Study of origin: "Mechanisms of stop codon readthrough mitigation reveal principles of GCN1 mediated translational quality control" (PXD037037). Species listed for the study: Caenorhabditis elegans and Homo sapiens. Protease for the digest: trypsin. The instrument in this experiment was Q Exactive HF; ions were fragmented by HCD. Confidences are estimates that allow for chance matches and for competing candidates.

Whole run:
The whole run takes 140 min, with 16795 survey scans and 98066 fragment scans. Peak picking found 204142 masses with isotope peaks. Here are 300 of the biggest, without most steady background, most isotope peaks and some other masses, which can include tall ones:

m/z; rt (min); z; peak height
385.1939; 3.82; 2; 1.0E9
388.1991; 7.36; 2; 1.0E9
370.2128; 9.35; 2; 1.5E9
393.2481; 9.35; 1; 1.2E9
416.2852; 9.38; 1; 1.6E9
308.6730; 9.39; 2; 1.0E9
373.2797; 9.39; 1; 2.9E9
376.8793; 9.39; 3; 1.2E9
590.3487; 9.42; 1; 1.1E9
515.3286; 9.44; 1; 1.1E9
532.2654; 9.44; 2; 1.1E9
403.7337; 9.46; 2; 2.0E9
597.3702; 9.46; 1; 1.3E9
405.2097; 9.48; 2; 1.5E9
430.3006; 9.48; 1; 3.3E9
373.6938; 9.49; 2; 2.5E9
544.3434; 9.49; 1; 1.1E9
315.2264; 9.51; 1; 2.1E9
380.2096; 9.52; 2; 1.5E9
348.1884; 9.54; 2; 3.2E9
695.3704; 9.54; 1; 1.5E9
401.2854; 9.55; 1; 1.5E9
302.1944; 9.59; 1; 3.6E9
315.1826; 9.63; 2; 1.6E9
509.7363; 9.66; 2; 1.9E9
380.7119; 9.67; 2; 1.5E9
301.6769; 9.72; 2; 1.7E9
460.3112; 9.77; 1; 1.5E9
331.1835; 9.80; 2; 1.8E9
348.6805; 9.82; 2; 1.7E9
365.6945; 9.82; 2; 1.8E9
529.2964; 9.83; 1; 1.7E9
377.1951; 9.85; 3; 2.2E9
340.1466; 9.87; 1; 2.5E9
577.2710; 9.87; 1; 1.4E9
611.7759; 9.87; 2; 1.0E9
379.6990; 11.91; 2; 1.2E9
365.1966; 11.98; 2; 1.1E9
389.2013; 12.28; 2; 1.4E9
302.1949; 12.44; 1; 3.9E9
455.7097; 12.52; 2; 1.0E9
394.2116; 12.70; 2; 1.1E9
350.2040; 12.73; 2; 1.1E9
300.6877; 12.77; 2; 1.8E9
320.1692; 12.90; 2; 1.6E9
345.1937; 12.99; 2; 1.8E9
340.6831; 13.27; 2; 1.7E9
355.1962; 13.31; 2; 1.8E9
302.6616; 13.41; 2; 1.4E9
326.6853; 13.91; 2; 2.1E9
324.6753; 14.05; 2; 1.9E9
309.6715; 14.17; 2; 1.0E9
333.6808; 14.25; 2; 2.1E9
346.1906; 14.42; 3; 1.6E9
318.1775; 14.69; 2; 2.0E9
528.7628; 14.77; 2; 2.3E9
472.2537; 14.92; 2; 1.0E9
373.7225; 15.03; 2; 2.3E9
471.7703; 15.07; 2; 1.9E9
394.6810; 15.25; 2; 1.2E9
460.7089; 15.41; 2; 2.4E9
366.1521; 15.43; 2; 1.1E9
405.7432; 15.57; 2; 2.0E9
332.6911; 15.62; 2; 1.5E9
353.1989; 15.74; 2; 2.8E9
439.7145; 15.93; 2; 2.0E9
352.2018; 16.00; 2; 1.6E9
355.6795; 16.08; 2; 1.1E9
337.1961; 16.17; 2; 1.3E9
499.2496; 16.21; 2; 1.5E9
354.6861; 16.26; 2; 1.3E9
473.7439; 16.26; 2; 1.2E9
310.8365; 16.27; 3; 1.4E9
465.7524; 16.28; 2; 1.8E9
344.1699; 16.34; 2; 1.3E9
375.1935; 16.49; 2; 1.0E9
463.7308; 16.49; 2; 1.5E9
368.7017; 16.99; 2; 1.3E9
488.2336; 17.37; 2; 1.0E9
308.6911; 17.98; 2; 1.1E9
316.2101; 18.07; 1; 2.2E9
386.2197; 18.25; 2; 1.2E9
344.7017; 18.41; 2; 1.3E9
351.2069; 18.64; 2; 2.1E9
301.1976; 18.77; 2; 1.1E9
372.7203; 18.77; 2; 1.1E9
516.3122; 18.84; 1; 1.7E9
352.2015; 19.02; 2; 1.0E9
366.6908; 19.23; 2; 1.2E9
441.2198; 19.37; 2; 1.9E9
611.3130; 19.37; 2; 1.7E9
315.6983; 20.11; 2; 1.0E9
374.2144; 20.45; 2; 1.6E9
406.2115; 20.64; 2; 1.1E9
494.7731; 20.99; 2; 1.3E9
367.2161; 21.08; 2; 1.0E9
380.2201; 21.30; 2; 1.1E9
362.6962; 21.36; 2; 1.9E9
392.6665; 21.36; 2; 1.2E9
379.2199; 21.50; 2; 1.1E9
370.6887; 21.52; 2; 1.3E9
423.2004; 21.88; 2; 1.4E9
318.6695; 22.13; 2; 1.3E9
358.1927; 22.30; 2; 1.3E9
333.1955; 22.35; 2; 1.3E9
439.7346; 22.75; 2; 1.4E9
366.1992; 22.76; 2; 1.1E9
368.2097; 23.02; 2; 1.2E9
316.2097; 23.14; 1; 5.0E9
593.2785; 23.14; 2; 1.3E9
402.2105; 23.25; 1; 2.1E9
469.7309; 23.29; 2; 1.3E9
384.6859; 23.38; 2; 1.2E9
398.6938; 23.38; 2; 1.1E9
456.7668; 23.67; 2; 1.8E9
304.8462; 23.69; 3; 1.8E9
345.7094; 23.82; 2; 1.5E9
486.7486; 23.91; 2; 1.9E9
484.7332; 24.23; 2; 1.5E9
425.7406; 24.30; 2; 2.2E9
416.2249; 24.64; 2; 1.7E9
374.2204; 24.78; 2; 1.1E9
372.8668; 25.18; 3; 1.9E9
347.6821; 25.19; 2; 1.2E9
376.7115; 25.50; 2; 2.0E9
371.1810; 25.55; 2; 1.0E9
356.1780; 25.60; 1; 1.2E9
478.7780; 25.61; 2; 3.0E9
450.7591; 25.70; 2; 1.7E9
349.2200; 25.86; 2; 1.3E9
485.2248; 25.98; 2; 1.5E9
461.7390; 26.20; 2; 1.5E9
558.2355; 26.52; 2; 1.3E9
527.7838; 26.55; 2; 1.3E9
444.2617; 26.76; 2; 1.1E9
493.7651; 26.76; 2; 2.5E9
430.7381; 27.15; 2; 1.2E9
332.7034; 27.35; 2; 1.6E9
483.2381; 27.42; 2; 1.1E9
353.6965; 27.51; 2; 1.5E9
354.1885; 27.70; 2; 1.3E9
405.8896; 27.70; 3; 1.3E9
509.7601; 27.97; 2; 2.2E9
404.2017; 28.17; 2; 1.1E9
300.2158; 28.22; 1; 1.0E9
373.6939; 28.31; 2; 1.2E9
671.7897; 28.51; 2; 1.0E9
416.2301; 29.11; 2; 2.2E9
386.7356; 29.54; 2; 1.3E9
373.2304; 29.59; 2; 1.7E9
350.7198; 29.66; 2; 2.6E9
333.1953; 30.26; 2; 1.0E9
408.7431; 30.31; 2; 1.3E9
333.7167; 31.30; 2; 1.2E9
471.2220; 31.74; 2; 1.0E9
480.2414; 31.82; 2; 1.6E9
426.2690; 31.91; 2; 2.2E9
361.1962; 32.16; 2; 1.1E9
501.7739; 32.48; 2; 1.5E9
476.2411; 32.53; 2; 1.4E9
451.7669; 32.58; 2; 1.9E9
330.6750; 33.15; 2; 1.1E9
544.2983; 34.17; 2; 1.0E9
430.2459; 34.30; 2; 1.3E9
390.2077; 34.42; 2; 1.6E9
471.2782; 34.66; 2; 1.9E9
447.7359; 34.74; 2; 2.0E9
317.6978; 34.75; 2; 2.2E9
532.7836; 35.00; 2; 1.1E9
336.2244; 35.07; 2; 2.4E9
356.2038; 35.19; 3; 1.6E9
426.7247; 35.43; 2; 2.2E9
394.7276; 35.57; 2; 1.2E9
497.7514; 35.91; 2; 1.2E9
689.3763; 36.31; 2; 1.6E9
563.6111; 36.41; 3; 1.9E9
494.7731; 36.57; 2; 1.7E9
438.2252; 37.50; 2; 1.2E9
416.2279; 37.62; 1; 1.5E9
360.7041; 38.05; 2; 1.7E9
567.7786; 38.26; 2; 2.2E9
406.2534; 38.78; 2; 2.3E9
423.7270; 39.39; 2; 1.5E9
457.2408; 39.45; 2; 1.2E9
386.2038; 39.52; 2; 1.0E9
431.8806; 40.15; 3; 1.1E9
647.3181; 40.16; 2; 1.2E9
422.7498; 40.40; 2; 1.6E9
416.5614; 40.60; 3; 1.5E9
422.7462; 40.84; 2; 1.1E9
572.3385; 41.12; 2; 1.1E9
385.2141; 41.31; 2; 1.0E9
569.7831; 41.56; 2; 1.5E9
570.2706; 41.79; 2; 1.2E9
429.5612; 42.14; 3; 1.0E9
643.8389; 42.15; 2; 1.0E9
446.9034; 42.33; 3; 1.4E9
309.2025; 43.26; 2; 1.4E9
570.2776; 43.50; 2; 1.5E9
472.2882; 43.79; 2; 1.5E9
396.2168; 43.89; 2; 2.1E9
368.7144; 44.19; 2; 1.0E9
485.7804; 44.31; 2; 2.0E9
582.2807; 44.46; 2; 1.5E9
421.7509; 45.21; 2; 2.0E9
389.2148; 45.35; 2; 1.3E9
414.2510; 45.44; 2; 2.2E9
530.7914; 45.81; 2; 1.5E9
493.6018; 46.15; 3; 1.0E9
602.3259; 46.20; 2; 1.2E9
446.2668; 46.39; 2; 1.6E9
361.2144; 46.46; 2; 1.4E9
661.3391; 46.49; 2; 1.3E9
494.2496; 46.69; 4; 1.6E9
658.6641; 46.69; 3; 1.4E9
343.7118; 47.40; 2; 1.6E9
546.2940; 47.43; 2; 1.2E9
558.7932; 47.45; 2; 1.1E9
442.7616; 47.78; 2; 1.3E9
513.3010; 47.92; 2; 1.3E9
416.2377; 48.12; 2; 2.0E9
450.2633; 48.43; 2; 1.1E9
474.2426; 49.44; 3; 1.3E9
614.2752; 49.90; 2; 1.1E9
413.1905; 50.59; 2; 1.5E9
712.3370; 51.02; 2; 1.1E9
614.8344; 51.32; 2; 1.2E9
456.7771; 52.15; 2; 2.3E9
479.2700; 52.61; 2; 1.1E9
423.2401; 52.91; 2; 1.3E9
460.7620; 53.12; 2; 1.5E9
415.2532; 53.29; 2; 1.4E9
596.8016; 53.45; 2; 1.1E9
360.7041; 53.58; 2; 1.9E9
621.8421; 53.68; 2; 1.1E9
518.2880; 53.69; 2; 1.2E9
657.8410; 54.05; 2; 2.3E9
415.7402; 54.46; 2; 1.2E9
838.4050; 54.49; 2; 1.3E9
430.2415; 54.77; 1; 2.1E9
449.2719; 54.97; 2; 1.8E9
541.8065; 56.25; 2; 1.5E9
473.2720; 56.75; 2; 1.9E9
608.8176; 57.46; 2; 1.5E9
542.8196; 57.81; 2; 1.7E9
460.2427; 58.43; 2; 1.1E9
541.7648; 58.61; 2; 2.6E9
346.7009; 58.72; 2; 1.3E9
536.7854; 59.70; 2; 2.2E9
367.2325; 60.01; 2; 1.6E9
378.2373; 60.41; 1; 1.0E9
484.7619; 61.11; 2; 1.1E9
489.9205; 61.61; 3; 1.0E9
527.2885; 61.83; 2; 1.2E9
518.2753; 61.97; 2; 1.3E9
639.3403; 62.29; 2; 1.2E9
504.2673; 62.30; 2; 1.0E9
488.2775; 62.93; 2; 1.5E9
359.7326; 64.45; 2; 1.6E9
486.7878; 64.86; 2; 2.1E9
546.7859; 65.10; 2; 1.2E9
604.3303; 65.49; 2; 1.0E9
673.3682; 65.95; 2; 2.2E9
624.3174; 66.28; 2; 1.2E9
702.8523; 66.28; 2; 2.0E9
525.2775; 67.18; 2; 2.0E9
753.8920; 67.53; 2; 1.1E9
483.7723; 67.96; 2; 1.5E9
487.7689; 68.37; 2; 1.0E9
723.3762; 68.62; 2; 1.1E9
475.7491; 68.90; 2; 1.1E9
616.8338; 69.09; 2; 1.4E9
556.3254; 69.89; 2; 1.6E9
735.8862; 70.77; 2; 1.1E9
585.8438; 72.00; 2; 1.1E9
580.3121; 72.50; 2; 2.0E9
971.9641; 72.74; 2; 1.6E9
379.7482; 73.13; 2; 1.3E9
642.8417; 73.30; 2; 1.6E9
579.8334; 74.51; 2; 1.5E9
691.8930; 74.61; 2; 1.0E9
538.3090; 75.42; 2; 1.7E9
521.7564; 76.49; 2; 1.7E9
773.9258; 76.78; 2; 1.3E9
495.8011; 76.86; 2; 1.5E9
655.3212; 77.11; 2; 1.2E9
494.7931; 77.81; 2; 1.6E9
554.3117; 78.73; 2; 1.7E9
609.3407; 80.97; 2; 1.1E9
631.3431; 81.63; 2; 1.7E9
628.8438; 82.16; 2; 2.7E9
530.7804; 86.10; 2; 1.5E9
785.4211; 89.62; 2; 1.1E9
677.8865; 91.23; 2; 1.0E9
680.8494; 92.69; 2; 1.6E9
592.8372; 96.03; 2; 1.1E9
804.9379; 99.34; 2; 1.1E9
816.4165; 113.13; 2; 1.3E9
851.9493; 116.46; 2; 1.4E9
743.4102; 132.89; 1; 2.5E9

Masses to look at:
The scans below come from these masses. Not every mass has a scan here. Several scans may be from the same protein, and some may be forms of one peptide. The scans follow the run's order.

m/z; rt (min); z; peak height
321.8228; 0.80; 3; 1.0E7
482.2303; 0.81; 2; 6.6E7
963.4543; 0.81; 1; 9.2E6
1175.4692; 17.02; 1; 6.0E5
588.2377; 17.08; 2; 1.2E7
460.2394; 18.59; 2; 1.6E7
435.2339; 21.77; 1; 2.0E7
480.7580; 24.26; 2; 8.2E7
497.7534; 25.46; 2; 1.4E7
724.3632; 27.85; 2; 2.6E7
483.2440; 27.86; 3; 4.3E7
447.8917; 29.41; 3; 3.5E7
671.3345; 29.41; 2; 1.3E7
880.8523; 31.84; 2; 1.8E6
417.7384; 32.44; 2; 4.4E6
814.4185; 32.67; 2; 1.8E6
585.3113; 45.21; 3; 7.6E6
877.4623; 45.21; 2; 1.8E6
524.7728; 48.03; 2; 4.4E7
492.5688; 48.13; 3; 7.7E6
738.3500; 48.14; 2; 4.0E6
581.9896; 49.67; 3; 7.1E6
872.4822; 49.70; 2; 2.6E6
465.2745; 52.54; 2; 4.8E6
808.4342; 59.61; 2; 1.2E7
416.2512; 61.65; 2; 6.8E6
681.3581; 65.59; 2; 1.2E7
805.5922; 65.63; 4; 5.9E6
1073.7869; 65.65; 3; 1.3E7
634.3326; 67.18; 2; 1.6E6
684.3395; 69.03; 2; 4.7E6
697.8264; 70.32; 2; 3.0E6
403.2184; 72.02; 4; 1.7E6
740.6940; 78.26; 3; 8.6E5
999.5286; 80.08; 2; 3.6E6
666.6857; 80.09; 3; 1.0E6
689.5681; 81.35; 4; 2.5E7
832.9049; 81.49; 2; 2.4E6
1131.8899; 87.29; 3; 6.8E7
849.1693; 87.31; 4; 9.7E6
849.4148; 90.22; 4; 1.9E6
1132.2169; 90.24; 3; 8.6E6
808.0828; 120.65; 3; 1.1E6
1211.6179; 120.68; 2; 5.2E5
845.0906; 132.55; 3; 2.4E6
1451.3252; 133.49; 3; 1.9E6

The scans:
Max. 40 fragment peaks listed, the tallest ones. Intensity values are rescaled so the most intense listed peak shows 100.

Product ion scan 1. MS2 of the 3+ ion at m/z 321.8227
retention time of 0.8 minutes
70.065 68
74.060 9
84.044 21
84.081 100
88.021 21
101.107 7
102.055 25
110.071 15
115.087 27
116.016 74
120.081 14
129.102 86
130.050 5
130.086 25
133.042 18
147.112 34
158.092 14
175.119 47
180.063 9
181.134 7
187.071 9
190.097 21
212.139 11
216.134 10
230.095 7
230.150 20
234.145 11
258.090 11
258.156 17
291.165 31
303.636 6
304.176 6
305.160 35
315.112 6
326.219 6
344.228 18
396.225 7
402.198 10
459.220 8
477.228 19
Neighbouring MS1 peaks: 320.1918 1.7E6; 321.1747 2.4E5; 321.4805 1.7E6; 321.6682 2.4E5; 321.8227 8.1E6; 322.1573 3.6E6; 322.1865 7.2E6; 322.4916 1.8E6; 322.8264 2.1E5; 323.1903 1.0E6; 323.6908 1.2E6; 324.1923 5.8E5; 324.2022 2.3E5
Candidate: KTPC[Carbamidomethyl]GEGSK
Certainty: very strong
Fragment ions: 70.07 imm. P | 74.06 y1²⁺ | 84.04 imm. E-H2O | 84.08 imm. K-NH3 | 101.11 a1 | 102.06 imm. E | 129.10 y1-H2O | 130.09 y1-NH3 | 133.04 imm. C(cam) | 147.11 y1 | 212.14 b2-H2O | 216.13 y2-H2O | 230.15 b2 | 234.15 y2 | 291.17 y3 | 315.11 PC[Carbamidomethyl]G internal | 402.20 y4-H2O | 459.22 y5-H2O | 477.23 y5

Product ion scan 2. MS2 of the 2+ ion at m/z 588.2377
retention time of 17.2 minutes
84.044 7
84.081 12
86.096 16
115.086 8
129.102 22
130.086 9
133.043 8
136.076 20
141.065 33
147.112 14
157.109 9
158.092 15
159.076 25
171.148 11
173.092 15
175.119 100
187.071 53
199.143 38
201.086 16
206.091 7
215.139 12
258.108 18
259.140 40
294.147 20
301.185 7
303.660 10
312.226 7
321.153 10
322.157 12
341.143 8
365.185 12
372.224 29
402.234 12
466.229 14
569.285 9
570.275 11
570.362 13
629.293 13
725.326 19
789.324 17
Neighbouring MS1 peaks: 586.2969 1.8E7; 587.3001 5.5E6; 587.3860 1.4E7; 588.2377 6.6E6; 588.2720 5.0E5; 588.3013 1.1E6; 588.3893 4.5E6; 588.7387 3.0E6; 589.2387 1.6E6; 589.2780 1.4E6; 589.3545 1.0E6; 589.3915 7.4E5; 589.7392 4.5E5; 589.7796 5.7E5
Candidate: ADAEC[Carbamidomethyl]YTAM[Oxidation]K
Certainty: very strong
Fragment ions: 84.04 imm. E-H2O | 84.08 imm. K-NH3 | 129.10 y1-H2O | 130.09 y1-NH3 | 133.04 imm. C(cam) | 136.08 imm. Y | 147.11 y1 | 159.08 a2 | 187.07 b2 | 258.11 b3 | 294.15 y2 | 301.19 y3-CH4SO | 365.19 y3 | 402.23 y4-CH4SO | 466.23 y4 | 629.29 y5 | 725.33 y6-CH4SO | 789.32 y6

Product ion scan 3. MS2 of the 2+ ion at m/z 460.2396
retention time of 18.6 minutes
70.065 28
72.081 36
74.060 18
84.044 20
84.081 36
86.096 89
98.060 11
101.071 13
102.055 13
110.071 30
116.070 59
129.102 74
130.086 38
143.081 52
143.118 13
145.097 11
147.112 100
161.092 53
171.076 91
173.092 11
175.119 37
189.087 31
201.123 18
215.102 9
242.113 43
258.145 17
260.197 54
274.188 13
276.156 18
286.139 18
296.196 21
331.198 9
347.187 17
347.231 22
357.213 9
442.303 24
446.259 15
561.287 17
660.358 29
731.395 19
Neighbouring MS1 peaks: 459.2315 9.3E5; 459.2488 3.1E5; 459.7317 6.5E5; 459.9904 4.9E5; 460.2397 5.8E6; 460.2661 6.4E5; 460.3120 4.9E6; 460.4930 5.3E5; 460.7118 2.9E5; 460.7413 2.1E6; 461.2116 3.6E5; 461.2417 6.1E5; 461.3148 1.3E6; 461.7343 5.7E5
Candidate: TSPASTVEK
Certainty: strong
Fragment ions: 70.07 imm. P | 72.08 imm. V | 74.06 a1 | 84.04 imm. E-H2O | 84.08 imm. K-NH3 | 102.06 imm. E | 129.10 y1-H2O | 130.09 y1-NH3 | 147.11 y1 | 161.09 a2 | 171.08 b2-H2O | 189.09 b2 | 258.15 a3 | 276.16 y2 | 286.14 b3 | 357.21 y3-H2O | 731.40 y7

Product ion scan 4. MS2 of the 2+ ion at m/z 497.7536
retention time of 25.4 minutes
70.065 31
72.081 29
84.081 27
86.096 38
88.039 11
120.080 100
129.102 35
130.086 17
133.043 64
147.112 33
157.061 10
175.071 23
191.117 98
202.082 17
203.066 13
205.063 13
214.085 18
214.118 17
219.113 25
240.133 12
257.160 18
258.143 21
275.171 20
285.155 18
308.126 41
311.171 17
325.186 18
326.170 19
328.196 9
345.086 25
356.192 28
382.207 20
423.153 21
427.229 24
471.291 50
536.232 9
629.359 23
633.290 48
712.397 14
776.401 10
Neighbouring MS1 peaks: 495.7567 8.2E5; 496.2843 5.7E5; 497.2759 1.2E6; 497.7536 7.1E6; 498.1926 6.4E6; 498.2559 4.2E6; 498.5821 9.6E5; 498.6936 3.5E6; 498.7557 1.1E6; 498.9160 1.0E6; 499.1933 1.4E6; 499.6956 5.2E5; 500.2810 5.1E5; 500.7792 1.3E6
Candidate: AFM[Oxidation]GTPVQK
Certainty: very strong
Fragment ions: 70.07 imm. P | 72.08 imm. V | 84.08 imm. K-NH3 | 120.08 imm. F | 129.10 y1-H2O | 130.09 y1-NH3 | 147.11 y1 | 191.12 a2 | 205.06 M[Oxidation]G internal | 219.11 b2 | 257.16 y2-H2O | 258.14 y2-NH3 | 275.17 y2 | 325.19 PVQ internal | 471.29 y4 | 629.36 y6 | 712.40 y7-CH4SO | 776.40 y7

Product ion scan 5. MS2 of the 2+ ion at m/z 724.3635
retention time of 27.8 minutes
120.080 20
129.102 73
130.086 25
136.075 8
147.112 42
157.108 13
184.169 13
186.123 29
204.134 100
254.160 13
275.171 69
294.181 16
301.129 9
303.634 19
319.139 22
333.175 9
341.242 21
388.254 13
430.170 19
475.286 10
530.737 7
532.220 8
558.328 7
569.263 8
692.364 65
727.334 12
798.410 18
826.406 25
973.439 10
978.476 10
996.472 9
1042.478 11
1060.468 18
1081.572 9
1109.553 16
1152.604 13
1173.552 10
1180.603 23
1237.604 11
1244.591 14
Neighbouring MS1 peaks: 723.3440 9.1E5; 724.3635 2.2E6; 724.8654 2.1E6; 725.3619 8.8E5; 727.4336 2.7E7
Candidate: RPGEEGTVM[Oxidation]SLAGK
Certainty: very strong
Fragment ions: 129.10 y1-H2O | 130.09 y1-NH3 | 147.11 y1 | 186.12 y2-H2O | 204.13 y2 | 254.16 b2 | 275.17 y3 | 388.25 y4 | 475.29 y5 | 530.74 b10²⁺ | 569.26 b5 | 692.36 precursor-CH4SO²⁺ | 727.33 b7 | 798.41 a8 | 826.41 b8 | 973.44 b9 | 996.47 b10-CH4SO | 1060.47 b10 | 1109.55 b11-CH4SO | 1173.55 b11 | 1244.59 b12

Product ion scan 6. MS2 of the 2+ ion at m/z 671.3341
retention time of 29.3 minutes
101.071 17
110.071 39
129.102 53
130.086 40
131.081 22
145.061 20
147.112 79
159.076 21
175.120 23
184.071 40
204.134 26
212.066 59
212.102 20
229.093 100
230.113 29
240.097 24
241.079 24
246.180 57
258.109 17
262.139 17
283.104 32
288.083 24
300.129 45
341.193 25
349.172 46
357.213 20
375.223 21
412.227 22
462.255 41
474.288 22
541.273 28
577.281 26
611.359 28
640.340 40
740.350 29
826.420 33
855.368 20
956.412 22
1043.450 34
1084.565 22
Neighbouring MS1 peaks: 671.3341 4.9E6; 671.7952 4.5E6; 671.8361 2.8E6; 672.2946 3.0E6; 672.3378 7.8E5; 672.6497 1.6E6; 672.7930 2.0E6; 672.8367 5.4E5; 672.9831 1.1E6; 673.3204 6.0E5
Candidate: QESGSEIHVEVK
Certainty: very strong
Fragment ions: 101.07 a1 | 110.07 imm. H | 129.10 y1-H2O | 130.09 y1-NH3 | 147.11 y1 | 230.11 a2 | 240.10 b2-H2O | 241.08 b2-NH3 | 246.18 y2 | 258.11 b2 | 357.21 y3-H2O | 375.22 y3 | 474.29 y4 | 611.36 y5 | 1084.57 y10
Likely co-fragmented peptide: NNASTDYDLSDK/2 at m/z 671.79, with 229.09 b2 | 262.14 y2 | 300.13 b3 | 349.17 y3 | 462.26 y4 | 577.28 y5 | 855.37 y7 | 956.41 y8 | 1043.45 y9

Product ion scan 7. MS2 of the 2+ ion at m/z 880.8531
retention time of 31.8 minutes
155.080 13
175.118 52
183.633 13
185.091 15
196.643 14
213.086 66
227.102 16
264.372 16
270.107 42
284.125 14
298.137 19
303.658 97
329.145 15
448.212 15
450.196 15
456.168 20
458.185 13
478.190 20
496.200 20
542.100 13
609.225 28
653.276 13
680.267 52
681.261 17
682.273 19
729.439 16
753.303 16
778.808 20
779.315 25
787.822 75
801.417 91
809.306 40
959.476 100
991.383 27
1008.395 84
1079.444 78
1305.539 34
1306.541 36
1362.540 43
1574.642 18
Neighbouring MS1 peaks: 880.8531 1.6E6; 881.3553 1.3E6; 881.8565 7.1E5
Candidate: no reliable match

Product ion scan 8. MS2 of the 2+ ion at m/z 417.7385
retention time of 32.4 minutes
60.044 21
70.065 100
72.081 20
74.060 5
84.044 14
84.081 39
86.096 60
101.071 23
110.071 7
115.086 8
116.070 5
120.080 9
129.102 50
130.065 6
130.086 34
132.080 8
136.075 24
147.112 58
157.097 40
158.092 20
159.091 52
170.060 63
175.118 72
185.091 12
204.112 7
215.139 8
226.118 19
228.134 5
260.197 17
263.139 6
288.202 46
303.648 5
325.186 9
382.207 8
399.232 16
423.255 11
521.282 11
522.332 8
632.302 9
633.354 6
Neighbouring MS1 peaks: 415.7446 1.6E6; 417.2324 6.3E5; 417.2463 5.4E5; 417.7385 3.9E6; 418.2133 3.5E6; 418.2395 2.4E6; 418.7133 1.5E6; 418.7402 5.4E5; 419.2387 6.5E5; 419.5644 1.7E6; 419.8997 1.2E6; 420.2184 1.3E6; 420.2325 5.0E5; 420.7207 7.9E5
Candidate: SPQVYLK
Certainty: very strong
Fragment ions: 60.04 a1 | 70.07 imm. P | 72.08 imm. V | 84.04 imm. Q-NH3 | 84.08 imm. K-NH3 | 86.10 imm. L/I | 101.07 imm. Q | 129.10 y1-H2O | 130.09 y1-NH3 | 136.08 imm. Y | 147.11 y1 | 157.10 a2 | 185.09 b2 | 226.12 PQ internal | 228.13 QV internal | 260.20 y2 | 263.14 VY internal | 325.19 PQV internal | 423.26 y3 | 522.33 y4 | 633.35 y5-NH3

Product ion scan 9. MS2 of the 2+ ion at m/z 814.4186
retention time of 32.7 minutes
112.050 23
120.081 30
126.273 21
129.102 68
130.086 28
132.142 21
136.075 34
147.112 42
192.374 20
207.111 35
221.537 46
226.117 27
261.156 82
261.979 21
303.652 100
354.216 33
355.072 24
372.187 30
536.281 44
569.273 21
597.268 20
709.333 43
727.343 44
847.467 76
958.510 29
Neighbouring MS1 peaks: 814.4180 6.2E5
Candidate: unidentified

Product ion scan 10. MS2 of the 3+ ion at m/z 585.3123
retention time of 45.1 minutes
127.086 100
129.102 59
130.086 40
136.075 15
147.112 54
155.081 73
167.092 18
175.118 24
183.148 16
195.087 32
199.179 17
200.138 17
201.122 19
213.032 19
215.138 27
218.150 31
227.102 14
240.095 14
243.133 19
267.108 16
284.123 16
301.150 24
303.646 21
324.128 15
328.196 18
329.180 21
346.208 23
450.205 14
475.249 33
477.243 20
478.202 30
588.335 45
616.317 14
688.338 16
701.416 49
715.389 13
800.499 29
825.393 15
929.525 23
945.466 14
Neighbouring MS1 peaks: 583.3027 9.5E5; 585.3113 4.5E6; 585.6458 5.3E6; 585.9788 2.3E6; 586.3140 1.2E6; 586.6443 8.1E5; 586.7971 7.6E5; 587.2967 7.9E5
Candidate: GPEGHPLHEVLLEQAK
Certainty: very strong
Fragment ions: 127.09 a2 | 129.10 y1-H2O | 130.09 y1-NH3 | 147.11 y1 | 155.08 b2 | 167.09 GH-CO internal | 195.09 GH internal | 200.14 y2-H2O | 201.12 y2-NH3 | 215.14 LE-CO internal | 218.15 y2 | 227.10 PE internal | 243.13 LE internal | 267.11 HE internal | 284.12 b3 | 324.13 EGH internal | 328.20 y3-H2O | 329.18 y3-NH3 | 346.21 y3 | 450.21 a5 | 475.25 y4 | 477.24 PLHE internal | 478.20 b5 | 588.34 y5 | 688.34 b7 | 701.42 y6 | 825.39 b8 | 929.53 y8

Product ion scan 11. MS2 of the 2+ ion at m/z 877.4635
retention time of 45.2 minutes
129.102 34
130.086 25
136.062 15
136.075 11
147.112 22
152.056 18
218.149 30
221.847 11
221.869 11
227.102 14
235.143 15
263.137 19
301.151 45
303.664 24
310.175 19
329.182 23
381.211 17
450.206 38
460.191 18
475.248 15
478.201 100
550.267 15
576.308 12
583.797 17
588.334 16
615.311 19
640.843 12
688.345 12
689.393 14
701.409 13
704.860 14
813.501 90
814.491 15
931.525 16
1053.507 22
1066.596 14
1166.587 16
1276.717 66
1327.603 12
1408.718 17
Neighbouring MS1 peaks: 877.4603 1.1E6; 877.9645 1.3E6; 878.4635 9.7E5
The same neutral mass as scan 10, at another charge and at about the same time. The peaks in common include that scan's b5, b7, y1, y2, y4, y5 and y6.
Candidate: GPEGHPLHEVLLEQAK
Certainty: very strong
Fragment ions: 129.10 y1-H2O | 130.09 y1-NH3 | 147.11 y1 | 218.15 y2 | 227.10 PE internal | 329.18 y3-NH3 | 450.21 a5 | 460.19 b5-H2O | 475.25 y4 | 478.20 b5 | 576.31 PLHEV internal | 583.80 b11²⁺ | 588.33 y5 | 688.35 b7 | 689.39 PLHEVL internal | 701.41 y6 | 704.86 b13²⁺ | 1053.51 b10 | 1066.60 y9 | 1166.59 b11 | 1276.72 y11 | 1408.72 b13

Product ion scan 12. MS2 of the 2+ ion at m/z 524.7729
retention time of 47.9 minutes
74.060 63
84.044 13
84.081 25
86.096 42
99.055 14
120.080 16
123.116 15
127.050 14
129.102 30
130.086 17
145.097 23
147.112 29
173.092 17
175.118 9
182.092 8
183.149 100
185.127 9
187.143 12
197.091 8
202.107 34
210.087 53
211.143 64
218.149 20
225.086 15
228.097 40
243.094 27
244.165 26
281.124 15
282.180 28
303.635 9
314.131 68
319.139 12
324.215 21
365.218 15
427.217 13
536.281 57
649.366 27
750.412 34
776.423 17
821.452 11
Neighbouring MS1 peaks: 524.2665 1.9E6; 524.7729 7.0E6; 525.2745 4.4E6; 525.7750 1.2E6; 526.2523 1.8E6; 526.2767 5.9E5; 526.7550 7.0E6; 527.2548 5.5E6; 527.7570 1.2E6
Candidate: GS[Dehydrated]TATLGNFAK
Certainty: moderate
Not ruled out: GST[Dehydrated]ATLGNFAK [very weak]
Localization is not certain.
Fragment ions (best match): 74.06 imm. T | 84.08 imm. K-NH3 | 86.10 imm. L/I | 99.06 a2 | 120.08 imm. F | 127.05 b2 | 129.10 y1-H2O | 130.09 y1-NH3 | 147.11 y1 | 210.09 b3-H2O | 218.15 y2 | 228.10 b3 | 281.12 b4-H2O | 319.14 GNF internal | 365.22 y3 | 536.28 y5 | 649.37 y6 | 750.41 y7 | 821.45 y8

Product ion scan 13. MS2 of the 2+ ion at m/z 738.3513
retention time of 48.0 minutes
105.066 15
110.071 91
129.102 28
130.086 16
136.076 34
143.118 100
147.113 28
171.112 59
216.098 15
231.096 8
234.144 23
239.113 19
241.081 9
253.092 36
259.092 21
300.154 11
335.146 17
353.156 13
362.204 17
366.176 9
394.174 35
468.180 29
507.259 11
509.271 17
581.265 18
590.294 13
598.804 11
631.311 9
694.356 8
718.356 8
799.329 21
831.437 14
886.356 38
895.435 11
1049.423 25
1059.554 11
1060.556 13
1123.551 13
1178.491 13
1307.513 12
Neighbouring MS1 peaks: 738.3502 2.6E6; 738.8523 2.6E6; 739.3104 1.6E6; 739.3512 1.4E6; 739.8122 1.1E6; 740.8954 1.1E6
Candidate: SQHDILQM[Oxidation]IC[Carbamidomethyl]SK
Certainty: very strong
Fragment ions: 110.07 imm. H | 129.10 y1-H2O | 130.09 y1-NH3 | 147.11 y1 | 216.10 b2 | 234.14 y2 | 335.15 b3-H2O | 353.16 b3 | 366.18 HDI internal | 394.17 y3 | 468.18 b4 | 507.26 y4 | 581.27 b5 | 590.29 y5-CH4SO | 694.36 b6 | 718.36 y6-CH4SO | 831.44 y7-CH4SO | 895.44 y7 | 1059.55 y9-CH4SO | 1060.56 y9-CH4SO M+1 | 1123.55 y9

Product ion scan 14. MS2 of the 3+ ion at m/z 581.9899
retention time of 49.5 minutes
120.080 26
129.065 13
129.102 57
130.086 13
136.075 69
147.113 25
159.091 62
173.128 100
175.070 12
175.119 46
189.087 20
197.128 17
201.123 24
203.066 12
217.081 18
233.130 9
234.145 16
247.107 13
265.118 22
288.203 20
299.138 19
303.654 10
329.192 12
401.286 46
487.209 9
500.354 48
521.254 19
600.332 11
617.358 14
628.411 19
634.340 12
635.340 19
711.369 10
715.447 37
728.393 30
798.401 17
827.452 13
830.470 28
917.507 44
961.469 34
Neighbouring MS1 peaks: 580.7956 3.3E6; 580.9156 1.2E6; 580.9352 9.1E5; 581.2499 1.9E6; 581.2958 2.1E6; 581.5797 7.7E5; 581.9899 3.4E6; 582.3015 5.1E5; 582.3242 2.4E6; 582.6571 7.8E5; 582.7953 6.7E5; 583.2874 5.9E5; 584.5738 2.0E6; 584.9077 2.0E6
Candidate: KLTQEQVSDSQVLIR
Certainty: very strong
Fragment ions: 175.12 y1 | 288.20 y2 | 401.29 y3 | 487.21 TQEQ internal | 500.35 y4 | 600.33 b5 | 628.41 y5 | 711.37 b6-NH3 | 715.45 y6 | 728.39 b6 | 827.45 b7 | 830.47 y7 | 917.51 y8

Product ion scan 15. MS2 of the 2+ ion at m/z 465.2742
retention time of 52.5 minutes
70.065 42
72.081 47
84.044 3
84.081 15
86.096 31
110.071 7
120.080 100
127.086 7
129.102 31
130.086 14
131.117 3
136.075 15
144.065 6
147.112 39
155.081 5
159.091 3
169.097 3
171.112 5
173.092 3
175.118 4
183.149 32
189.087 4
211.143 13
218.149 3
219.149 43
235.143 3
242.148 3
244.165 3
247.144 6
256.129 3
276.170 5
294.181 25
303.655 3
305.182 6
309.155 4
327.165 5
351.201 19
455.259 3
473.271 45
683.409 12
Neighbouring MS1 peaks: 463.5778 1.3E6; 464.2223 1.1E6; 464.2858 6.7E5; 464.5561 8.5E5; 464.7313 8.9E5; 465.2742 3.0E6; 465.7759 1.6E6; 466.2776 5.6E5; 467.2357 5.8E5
Candidate: FVPLPASAK
Certainty: very strong
Fragment ions: 70.07 imm. P | 72.08 imm. V | 84.08 imm. K-NH3 | 86.10 imm. L/I | 120.08 imm. F | 129.10 y1-H2O | 130.09 y1-NH3 | 147.11 y1 | 169.10 PA internal | 183.15 PL-CO internal | 211.14 PL internal | 218.15 y2 | 219.15 a2 | 247.14 b2 | 256.13 PAS internal | 305.18 y3 | 327.17 PASA internal | 455.26 y5-H2O | 473.27 y5 | 683.41 y7

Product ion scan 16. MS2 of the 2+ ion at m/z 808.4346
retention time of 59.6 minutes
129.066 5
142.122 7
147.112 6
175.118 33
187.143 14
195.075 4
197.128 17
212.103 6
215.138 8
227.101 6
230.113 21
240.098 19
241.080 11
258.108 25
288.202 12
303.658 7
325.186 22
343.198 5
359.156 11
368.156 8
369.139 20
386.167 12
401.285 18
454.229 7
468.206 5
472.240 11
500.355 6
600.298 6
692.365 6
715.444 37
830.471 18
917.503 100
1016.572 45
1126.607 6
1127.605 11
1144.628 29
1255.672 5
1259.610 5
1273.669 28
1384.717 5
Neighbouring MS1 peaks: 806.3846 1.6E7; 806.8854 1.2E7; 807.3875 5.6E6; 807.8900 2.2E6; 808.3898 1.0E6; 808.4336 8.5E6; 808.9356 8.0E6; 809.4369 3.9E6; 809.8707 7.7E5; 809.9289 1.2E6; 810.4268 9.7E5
Against scan 14, the neutral mass is about 128.09 Da lighter. The peaks in common include scan 14's y1, y2, y3, y4, y6, y7 and y8. Moved by the same mass: that scan's b5 to 472.24 (b4 here), b6 to 600.30 (b5 here).
Candidate: LTQEQVSDSQVLIR
Certainty: very strong
Fragment ions: 175.12 y1 | 187.14 a2 | 197.13 b2-H2O | 212.10 TQ-H2O internal | 215.14 b2 | 230.11 TQ internal | 240.10 QE-H2O internal | 258.11 QE internal | 288.20 y2 | 325.19 b3-H2O | 343.20 b3 | 359.16 TQE internal | 368.16 QEQ-H2O internal | 386.17 QEQ internal | 401.29 y3 | 454.23 b4-H2O | 472.24 b4 | 500.36 y4 | 600.30 b5 | 692.37 y12-H2O²⁺ | 715.44 y6 | 830.47 y7 | 917.50 y8 | 1016.57 y9 | 1127.61 y10-NH3 | 1144.63 y10 | 1255.67 y11-H2O | 1273.67 y11

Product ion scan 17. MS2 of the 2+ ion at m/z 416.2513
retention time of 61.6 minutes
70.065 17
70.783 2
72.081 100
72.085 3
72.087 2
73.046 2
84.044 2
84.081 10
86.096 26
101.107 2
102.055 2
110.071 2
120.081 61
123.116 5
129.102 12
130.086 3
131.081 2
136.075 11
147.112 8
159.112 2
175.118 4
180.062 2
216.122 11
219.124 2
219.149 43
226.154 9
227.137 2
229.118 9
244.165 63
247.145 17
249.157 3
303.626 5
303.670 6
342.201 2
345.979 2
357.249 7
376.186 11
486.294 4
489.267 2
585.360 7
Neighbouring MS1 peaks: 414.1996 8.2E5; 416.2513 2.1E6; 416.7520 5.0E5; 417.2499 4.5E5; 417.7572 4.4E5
Candidate: VFVEIPK
Certainty: very strong
Fragment ions: 70.07 imm. P | 72.08 imm. V | 84.04 imm. E-H2O | 84.08 imm. K-NH3 | 86.10 imm. L/I | 101.11 imm. K | 102.06 imm. E | 120.08 imm. F | 129.10 y1-H2O | 130.09 y1-NH3 | 147.11 y1 | 219.15 a2 | 226.15 y2-H2O | 227.14 y2-NH3 | 229.12 VE internal | 244.17 y2 | 247.15 b2 | 342.20 VEI internal | 357.25 y3 | 376.19 FVE internal | 486.29 y4 | 489.27 FVEI internal | 585.36 y5

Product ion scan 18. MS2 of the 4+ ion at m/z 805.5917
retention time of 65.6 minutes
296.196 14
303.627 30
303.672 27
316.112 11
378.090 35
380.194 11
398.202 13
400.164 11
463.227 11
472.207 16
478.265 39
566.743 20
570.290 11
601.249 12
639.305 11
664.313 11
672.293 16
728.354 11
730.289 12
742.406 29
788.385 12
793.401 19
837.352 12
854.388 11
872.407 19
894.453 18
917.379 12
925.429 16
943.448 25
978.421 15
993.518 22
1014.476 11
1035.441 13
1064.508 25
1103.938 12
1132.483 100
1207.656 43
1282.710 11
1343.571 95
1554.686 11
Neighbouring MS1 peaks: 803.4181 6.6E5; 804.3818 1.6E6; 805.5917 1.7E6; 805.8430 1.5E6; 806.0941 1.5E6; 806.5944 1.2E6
Candidate: TPGAATASASGAAEDGAC[Carbamidomethyl]GC[Carbamidomethyl]LPNPGTFEEC[Carbamidomethyl]HR
Certainty: strong
Fragment ions: 316.11 AED internal | 378.09 C[Carbamidomethyl]GC[Carbamidomethyl] internal | 380.19 b5-H2O | 398.20 b5 | 472.21 y3 | 566.74 y9²⁺ | 570.29 b7 | 601.25 y4 | 639.31 b8-H2O | 672.29 y11²⁺ | 728.35 b9 | 730.29 y5 | 837.35 y14²⁺ | 854.39 b11-H2O | 872.41 b11 | 917.38 y15²⁺ | 925.43 b12-H2O | 943.45 b12 | 978.42 y7 | 1014.48 b13 | 1035.44 y8 | 1132.48 y9 | 1343.57 y11

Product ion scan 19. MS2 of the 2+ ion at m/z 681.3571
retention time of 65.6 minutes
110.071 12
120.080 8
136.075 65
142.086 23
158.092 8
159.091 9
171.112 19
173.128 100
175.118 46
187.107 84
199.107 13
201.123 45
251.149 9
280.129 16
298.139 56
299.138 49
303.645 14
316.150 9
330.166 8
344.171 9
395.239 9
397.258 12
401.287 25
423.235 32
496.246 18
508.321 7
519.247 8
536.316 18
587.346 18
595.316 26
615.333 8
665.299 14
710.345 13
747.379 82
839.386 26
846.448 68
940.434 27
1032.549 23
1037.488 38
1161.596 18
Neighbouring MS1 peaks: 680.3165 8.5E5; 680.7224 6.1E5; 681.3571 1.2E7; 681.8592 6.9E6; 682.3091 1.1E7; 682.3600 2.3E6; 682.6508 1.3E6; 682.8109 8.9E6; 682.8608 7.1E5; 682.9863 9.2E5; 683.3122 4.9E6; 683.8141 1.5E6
Candidate: SLEK[Carboxymethyl]VC[Carbamidomethyl]ADLIR
Certainty: moderate
Fragment ions: 158.09 y1-NH3 | 173.13 a2 | 175.12 y1 | 201.12 b2 | 298.14 EK[Carboxymethyl]-H2O internal | 316.15 EK[Carboxymethyl] internal | 330.17 b3 | 401.29 y3 | 587.35 y5 | 615.33 b5 | 747.38 y6 | 846.45 y7 | 1032.55 y8 | 1161.60 y9

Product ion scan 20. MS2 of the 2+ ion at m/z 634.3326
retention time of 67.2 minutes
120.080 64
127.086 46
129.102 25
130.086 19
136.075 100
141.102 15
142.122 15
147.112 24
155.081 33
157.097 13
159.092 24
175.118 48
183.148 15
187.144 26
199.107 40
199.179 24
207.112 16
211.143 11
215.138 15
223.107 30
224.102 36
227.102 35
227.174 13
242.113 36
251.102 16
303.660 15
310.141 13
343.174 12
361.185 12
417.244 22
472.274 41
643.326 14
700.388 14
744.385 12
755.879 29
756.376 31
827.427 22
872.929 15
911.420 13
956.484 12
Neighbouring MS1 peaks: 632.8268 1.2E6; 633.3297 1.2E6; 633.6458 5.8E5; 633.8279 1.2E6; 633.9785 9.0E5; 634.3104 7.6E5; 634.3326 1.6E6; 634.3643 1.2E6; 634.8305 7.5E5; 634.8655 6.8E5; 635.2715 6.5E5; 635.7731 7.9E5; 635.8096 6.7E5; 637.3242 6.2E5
Candidate: LTPEYLQLM[Dioxidation]K
Certainty: moderate
Fragment ions: 129.10 y1-H2O | 130.09 y1-NH3 | 136.08 imm. Y | 147.11 y1 | 187.14 a2 | 215.14 b2 | 310.14 y2 | 744.39 PEYLQL internal | 827.43 y6

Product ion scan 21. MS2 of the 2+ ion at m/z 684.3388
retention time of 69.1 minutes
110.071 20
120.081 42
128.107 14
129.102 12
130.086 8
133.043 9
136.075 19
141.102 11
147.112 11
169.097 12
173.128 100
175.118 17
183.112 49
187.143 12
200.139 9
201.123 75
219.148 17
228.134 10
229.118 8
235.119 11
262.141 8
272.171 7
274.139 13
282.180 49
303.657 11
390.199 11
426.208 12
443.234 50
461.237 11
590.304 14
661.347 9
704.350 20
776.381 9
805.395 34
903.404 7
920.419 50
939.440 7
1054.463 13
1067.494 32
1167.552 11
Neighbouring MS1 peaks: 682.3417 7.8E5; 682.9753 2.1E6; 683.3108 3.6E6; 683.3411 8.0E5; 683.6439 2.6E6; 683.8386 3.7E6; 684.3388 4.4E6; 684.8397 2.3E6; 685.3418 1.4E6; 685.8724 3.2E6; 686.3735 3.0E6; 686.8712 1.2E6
Candidate: SLLDYDTVAGADK
Certainty: very strong
Fragment ions: 129.10 y1-H2O | 130.09 y1-NH3 | 136.08 imm. Y | 147.11 y1 | 173.13 a2 | 183.11 b2-H2O | 201.12 b2 | 228.13 VAG internal | 229.12 LD internal | 262.14 y2 | 390.20 y4 | 461.24 y5 | 661.35 y7 | 776.38 y8 | 939.44 y9 | 1054.46 y10 | 1167.55 y11

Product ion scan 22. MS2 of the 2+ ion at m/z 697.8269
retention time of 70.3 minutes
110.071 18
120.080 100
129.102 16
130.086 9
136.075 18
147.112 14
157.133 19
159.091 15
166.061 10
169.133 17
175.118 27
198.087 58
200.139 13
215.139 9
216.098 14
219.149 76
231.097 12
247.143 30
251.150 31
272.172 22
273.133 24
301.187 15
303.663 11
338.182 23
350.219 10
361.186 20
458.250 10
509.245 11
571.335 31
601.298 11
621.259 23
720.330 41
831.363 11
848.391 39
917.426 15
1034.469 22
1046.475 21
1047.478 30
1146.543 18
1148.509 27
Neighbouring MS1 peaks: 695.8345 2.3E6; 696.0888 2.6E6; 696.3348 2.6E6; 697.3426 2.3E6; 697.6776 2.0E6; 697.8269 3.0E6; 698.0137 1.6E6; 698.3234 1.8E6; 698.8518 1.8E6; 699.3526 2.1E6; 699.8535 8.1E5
Candidate: FVNWQVD[Dehydrated]GEYR
Certainty: moderate
Not ruled out: FVNWQVDGE[Dehydrated]YR [very weak]
Localization is not certain.
Fragment ions (best match): 120.08 imm. F | 136.08 imm. Y | 159.09 imm. W | 175.12 y1 | 219.15 a2 | 247.14 b2 | 338.18 y2 | 361.19 b3 | 621.26 y5 | 720.33 y6 | 831.36 y7-NH3 | 848.39 y7 | 1034.47 y8 | 1148.51 y9

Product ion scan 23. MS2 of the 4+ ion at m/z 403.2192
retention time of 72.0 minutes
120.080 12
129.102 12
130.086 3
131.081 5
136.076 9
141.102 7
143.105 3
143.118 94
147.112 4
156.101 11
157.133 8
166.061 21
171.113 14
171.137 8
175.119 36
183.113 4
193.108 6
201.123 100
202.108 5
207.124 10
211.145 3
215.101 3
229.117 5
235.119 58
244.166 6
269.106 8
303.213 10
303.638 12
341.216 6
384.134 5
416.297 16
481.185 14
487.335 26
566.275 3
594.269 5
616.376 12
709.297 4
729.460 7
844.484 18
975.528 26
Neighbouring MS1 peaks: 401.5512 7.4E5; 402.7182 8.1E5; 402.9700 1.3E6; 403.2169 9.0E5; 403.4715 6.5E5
Candidate: KVDVEEEFFALRK
Certainty: strong
Fragment ions: 120.08 imm. F | 129.10 y1-H2O | 130.09 y1-NH3 | 147.11 y1 | 211.15 b2-NH3 | 303.21 y2 | 416.30 y3 | 487.34 y4

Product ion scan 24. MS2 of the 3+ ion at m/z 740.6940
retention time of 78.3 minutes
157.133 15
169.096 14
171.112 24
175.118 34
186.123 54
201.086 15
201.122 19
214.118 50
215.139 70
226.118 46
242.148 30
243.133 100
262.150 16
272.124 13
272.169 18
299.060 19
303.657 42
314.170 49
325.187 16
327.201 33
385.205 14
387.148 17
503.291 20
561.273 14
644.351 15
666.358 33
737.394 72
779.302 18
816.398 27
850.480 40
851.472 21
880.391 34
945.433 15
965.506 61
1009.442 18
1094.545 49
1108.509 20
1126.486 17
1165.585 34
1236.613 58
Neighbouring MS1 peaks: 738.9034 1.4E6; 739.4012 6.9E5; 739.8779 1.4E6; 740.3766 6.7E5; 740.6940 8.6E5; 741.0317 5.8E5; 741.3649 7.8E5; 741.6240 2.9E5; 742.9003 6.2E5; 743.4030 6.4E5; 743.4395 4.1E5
Candidate: NVLLANSSSPQVEGDFAM[Oxidation]APR as its M+1 isotope
Certainty: strong
Not ruled out: NVLLAN[Deamidated]SSSPQVEGDFAM[Oxidation]APR [very weak]
A deamidated peptide is hard to tell from a heavier isotope of the unmodified one.
Fragment ions (best match): 175.12 y1 | 186.12 a2 | 214.12 b2 | 272.12 SSP internal | 272.17 y2 | 325.19 PQV internal | 327.20 b3 | 561.27 y5 | 644.35 y6-CH4SO | 816.40 y8-CH4SO | 880.39 y8 | 945.43 y9-CH4SO | 965.51 b10-H2O | 1009.44 y9 | 1094.55 b11-NH3 | 1108.51 y10

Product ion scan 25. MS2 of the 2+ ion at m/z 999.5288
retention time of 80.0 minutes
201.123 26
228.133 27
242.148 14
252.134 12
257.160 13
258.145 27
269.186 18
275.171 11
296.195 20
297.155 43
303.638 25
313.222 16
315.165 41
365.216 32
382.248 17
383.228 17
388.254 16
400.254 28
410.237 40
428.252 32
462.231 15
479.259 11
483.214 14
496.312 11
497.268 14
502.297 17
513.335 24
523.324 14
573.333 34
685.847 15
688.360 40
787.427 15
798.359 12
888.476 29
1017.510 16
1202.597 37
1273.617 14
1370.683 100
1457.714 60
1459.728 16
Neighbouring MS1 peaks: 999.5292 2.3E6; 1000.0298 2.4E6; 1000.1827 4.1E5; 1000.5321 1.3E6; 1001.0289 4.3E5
Candidate: LSLGGISPAGQETVDANLQK
Certainty: very strong
Fragment ions: 201.12 b2 | 228.13 NL internal | 242.15 LQ internal | 257.16 y2-H2O | 258.15 y2-NH3 | 275.17 y2 | 296.20 b3-H2O | 315.17 SLGG internal | 388.25 y3 | 400.25 a5 | 410.24 b5-H2O | 428.25 b5 | 483.21 PAGQE internal | 502.30 y4 | 523.32 b6-H2O | 573.33 y5 | 685.85 y13²⁺ | 688.36 y6 | 787.43 y7 | 888.48 y8 | 1017.51 y9 | 1202.60 y11 | 1370.68 y13 | 1457.71 y14

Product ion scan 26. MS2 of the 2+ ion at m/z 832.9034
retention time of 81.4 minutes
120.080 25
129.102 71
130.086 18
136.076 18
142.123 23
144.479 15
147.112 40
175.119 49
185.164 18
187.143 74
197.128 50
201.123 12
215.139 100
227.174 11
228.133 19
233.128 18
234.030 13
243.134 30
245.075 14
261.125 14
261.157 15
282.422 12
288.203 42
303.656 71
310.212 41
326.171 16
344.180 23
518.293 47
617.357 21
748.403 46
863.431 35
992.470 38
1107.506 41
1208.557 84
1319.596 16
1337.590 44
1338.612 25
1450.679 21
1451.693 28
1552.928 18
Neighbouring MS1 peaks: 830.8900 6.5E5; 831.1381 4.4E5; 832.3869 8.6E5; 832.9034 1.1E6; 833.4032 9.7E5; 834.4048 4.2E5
Candidate: ITLETDEDMVTEIR
Certainty: very strong
Fragment ions: 175.12 y1 | 187.14 a2 | 197.13 b2-H2O | 201.12 VT internal | 215.14 b2 | 243.13 LE internal | 245.08 DE internal | 288.20 y2 | 310.21 b3-H2O | 326.17 TLE-H2O internal | 344.18 TLE internal | 518.29 y4 | 617.36 y5 | 748.40 y6 | 863.43 y7 | 992.47 y8 | 1107.51 y9 | 1208.56 y10 | 1337.59 y11 | 1450.68 y12 | 1451.69 y12 M+1

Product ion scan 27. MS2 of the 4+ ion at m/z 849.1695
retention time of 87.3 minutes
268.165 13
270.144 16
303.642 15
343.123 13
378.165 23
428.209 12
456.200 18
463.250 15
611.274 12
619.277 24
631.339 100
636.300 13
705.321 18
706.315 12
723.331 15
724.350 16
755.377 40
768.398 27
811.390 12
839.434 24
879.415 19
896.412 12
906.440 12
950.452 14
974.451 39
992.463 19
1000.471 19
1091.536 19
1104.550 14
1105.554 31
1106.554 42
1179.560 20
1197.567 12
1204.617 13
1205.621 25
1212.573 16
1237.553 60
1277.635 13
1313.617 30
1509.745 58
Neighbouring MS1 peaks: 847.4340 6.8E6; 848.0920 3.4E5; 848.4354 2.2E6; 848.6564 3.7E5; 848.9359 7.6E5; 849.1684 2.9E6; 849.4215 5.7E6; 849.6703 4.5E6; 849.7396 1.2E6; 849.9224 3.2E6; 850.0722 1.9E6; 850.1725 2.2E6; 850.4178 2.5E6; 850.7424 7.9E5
Candidate: QSSGLYSLSSVVSVTSSSQPVTC[Carbamidomethyl]NVAHPATNTK
Certainty: strong
Fragment ions: 270.14 PAT internal | 343.12 b4-NH3 | 463.25 y4 | 619.28 b6-NH3 | 631.34 y6 | 636.30 b6 | 705.32 b7-H2O | 723.33 b7 | 755.38 y14²⁺ | 768.40 y7 | 839.43 y8 | 906.44 y17²⁺ | 992.46 b10-H2O | 1000.47 y19²⁺ | 1091.54 b11-H2O | 1212.57 y11 | 1277.64 b13-H2O | 1313.62 y12 | 1509.75 y14

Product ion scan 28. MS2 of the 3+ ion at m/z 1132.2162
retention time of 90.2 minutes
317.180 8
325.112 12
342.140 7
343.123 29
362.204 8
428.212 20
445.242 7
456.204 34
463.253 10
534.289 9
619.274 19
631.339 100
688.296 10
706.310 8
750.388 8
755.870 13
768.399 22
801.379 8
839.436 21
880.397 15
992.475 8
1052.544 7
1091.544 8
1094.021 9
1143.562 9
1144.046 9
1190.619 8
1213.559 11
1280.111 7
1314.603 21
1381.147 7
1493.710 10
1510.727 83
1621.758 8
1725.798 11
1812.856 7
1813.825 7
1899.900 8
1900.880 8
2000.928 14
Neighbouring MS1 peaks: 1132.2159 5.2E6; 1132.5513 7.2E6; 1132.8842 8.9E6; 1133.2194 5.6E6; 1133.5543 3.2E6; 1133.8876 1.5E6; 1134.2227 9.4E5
Against scan 27, this peptide measures about 0.98 Da heavier. Recurring here: that scan's y4, y6, y7 and y8. Shifted by that mass, divided by the ion's charge: scan 27's y11 to 1213.56, y12 to 1314.60, y14 to 1510.73, y14²⁺ to 755.87.
Candidate: QSSGLYSLSSVVSVTSSSQPVTC[Carbamidomethyl]N[Deamidated]VAHPATNTK
Certainty: strong
Fragment ions: 342.14 b4-H2O | 343.12 b4-NH3 | 362.20 y3 | 445.24 y4-H2O | 456.20 b5-NH3 | 463.25 y4 | 534.29 y5 | 619.27 b6-NH3 | 631.34 y6 | 706.31 b7-NH3 | 750.39 y7-H2O | 755.87 y14²⁺ | 768.40 y7 | 839.44 y8 | 992.48 b10-H2O | 1091.54 b11-H2O | 1094.02 y21²⁺ | 1143.56 y22²⁺ | 1190.62 b12-H2O | 1213.56 y11 | 1280.11 y25²⁺ | 1314.60 y12 | 1493.71 y14-NH3 | 1510.73 y14 | 1621.76 y15-NH3 | 1725.80 y16 | 1812.86 y17 | 1899.90 y18 | 2000.93 y19

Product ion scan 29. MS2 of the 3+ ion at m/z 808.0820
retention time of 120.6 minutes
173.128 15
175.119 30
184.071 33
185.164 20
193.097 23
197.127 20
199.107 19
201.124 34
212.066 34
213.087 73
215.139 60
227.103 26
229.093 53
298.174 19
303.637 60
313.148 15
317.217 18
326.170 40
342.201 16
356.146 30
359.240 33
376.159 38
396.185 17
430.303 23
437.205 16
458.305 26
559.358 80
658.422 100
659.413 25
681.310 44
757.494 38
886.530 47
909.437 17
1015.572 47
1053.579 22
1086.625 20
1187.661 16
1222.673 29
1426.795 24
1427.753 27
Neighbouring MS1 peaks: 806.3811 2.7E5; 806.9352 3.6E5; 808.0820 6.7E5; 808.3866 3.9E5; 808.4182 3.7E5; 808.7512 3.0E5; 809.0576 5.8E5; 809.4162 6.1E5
Candidate: EIPDLPEEPSQTAEEVVTVALR
Certainty: strong
Fragment ions: 175.12 y1 | 215.14 a2 | 313.15 PSQ internal | 326.17 IPD internal | 356.15 PEE internal | 359.24 y3 | 437.21 b4-H2O | 458.31 y4 | 559.36 y5 | 658.42 y6 | 681.31 PDLPEE internal | 757.49 y7 | 886.53 y8 | 1015.57 y9 | 1086.63 y10 | 1187.66 y11

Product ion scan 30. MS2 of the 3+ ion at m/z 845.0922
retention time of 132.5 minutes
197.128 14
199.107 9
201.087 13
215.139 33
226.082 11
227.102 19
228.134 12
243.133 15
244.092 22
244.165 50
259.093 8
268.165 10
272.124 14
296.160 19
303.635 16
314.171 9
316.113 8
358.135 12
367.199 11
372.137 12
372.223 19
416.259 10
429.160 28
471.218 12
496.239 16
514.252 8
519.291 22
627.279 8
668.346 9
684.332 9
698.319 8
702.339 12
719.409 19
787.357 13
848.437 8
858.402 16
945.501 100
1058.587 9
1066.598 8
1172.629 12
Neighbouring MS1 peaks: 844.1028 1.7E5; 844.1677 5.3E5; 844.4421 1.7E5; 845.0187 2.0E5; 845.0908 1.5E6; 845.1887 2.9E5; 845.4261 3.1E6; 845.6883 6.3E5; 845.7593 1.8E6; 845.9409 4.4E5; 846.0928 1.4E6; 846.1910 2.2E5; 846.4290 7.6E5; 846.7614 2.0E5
Candidate: ELAAEMAAAFLNENLPESIFGAPK
Certainty: very strong
Fragment ions: 199.11 PE-CO internal | 201.09 AE internal | 215.14 a2 | 226.08 NE-H2O internal | 227.10 PE internal | 228.13 LN internal | 243.13 b2 | 244.09 NE internal | 244.17 y2 | 272.12 AAE internal | 296.16 b3-H2O | 314.17 b3 | 358.14 NEN internal | 367.20 b4-H2O | 372.22 y4 | 471.22 LNEN internal | 496.24 b5-H2O | 514.25 b5 | 519.29 y5 | 627.28 b6-H2O | 698.32 b7-H2O | 719.41 y7 | 787.36 b8 | 858.40 b9 | 945.50 y9 | 1058.59 y10 | 1172.63 y11

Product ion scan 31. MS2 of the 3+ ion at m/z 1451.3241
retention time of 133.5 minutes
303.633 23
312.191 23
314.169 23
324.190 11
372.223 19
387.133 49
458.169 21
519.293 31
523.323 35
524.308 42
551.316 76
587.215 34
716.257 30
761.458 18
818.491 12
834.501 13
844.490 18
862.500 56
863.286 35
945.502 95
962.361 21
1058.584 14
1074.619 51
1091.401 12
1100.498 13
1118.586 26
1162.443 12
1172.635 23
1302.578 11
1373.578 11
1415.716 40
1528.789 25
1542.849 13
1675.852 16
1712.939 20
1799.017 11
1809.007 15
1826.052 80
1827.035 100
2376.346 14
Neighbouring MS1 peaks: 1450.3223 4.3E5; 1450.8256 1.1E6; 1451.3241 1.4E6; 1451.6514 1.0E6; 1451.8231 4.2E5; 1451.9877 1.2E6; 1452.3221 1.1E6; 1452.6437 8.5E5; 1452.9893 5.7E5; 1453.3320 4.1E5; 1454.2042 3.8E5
Compared with scan 30, this peptide measures about 1818.70 Da heavier. The peaks in common include that scan's y4, y5, y9, y10 and y11.
Candidate: [Gln->pyro-Glu]-QQM[Oxidation]AEEM[Oxidation]VEAAGEDERELAAEMAAAFLNENLPESIFGAPK
Certainty: strong
Fragment ions: 314.17 ELA internal | 372.22 y4 | 387.13 b3 | 458.17 b4 | 519.29 y5 | 587.22 b5 | 716.26 b6 | 863.29 b7 | 945.50 y9 | 962.36 b8 | 1058.58 y10 | 1091.40 b9 | 1162.44 b10 | 1172.64 y11 | 1415.72 y13 | 1528.79 y14 | 1675.85 y15

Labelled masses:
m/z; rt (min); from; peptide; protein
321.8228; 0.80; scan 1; KTPC[Carbamidomethyl]GEGSK; RPS20
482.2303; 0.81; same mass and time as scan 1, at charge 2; KTPC[Carbamidomethyl]GEGSK; RPS20
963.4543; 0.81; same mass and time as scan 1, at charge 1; KTPC[Carbamidomethyl]GEGSK; RPS20
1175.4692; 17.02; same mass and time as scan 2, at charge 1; ADAEC[Carbamidomethyl]YTAM[Oxidation]K; ERLIN2
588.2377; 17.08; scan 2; ADAEC[Carbamidomethyl]YTAM[Oxidation]K; ERLIN2
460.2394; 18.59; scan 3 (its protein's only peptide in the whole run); TSPASTVEK; bus-24 (rests on one peptide)
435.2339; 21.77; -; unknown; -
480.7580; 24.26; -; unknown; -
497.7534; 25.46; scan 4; AFM[Oxidation]GTPVQK; MKI67
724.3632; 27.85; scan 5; RPGEEGTVM[Oxidation]SLAGK; TOMM40
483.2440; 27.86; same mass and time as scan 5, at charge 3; RPGEEGTVM[Oxidation]SLAGK; TOMM40
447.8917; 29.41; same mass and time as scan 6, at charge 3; QESGSEIHVEVK; MKI67
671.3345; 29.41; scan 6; QESGSEIHVEVK; MKI67
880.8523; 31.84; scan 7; unknown; -
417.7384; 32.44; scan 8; SPQVYLK; UBXN8
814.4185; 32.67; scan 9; unknown; -
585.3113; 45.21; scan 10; GPEGHPLHEVLLEQAK; NDUFAF1
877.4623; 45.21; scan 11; GPEGHPLHEVLLEQAK; NDUFAF1
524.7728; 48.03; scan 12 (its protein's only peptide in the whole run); GS[Dehydrated]TATLGNFAK (site uncertain); rps-2 (rests on one peptide)
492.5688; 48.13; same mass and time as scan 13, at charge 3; SQHDILQM[Oxidation]IC[Carbamidomethyl]SK; MKI67
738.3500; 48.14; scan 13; SQHDILQM[Oxidation]IC[Carbamidomethyl]SK; MKI67
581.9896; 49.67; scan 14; KLTQEQVSDSQVLIR; EMC3
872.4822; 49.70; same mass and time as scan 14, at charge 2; KLTQEQVSDSQVLIR; EMC3
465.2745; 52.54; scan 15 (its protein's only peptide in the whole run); FVPLPASAK; TAPBP (rests on one peptide)
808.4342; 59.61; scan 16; LTQEQVSDSQVLIR; EMC3
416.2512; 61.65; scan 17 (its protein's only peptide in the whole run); VFVEIPK; GZF1 (rests on one peptide)
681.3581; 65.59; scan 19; SLEK[Carboxymethyl]VC[Carbamidomethyl]ADLIR (uncertain); RPS20, if the peptide is right
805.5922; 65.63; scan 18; TPGAATASASGAAEDGAC[Carbamidomethyl]GC[Carbamidomethyl]LPNPGTFEEC[Carbamidomethyl]HR; TOMM40
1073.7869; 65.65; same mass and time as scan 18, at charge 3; TPGAATASASGAAEDGAC[Carbamidomethyl]GC[Carbamidomethyl]LPNPGTFEEC[Carbamidomethyl]HR; TOMM40
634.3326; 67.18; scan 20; LTPEYLQLM[Dioxidation]K (uncertain); ERLIN2, if the peptide is right
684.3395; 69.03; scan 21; SLLDYDTVAGADK; SF3B3
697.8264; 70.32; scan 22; FVNWQVD[Dehydrated]GEYR (site uncertain); TOMM40
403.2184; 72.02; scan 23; KVDVEEEFFALRK; MKI67
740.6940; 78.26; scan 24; NVLLANSSSPQVEGDFAM[Oxidation]APR as its M+1 isotope; ANGEL1
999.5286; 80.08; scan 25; LSLGGISPAGQETVDANLQK; MTX3
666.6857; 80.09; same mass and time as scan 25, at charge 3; LSLGGISPAGQETVDANLQK; MTX3
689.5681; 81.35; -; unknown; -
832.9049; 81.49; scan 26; ITLETDEDMVTEIR; SF3B3
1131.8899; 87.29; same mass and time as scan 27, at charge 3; QSSGLYSLSSVVSVTSSSQPVTC[Carbamidomethyl]NVAHPATNTK; -
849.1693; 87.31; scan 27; QSSGLYSLSSVVSVTSSSQPVTC[Carbamidomethyl]NVAHPATNTK; -
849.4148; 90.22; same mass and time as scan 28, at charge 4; QSSGLYSLSSVVSVTSSSQPVTC[Carbamidomethyl]N[Deamidated]VAHPATNTK; -
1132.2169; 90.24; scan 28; QSSGLYSLSSVVSVTSSSQPVTC[Carbamidomethyl]N[Deamidated]VAHPATNTK; -
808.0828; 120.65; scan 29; EIPDLPEEPSQTAEEVVTVALR; UBXN8
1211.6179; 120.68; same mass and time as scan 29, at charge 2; EIPDLPEEPSQTAEEVVTVALR; UBXN8
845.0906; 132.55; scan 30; ELAAEMAAAFLNENLPESIFGAPK; SF3B3
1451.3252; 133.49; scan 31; [Gln->pyro-Glu]-QQM[Oxidation]AEEM[Oxidation]VEAAGEDERELAAEMAAAFLNENLPESIFGAPK; SF3B3

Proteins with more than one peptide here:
- Scans 4, 6, 13 and 23: 4 peptides of Proliferation marker protein Ki-67 (MKI67, P46013, Homo sapiens). These scans cover residues 561-572, 634-645, 1189-1197 and 1517-1529 of its 3256 residues.
- Scans 5, 18 and 22: 3 peptides of Mitochondrial import receptor subunit TOM40 homolog (TOMM40, O96008, Homo sapiens). These scans cover residues 57-88, 185-195 and 240-253 of its 361 residues.
- Scans 8 and 29: 2 peptides of UBX domain-containing protein 8 (UBXN8, O00124, Homo sapiens). These scans cover residues 64-70 and 176-197 of its 270 residues.
- Scans 14 and 16: 2 peptides of ER membrane protein complex subunit 3 (EMC3, Q9P0I2, Homo sapiens). These scans cover residues 43-57 of its 261 residues.
- Scans 21, 26, 30 and 31: 4 peptides of Splicing factor 3B subunit 3 (SF3B3, Q15393, Homo sapiens). These scans cover residues 313-326, 817-856 and 1037-1049 of its 1217 residues.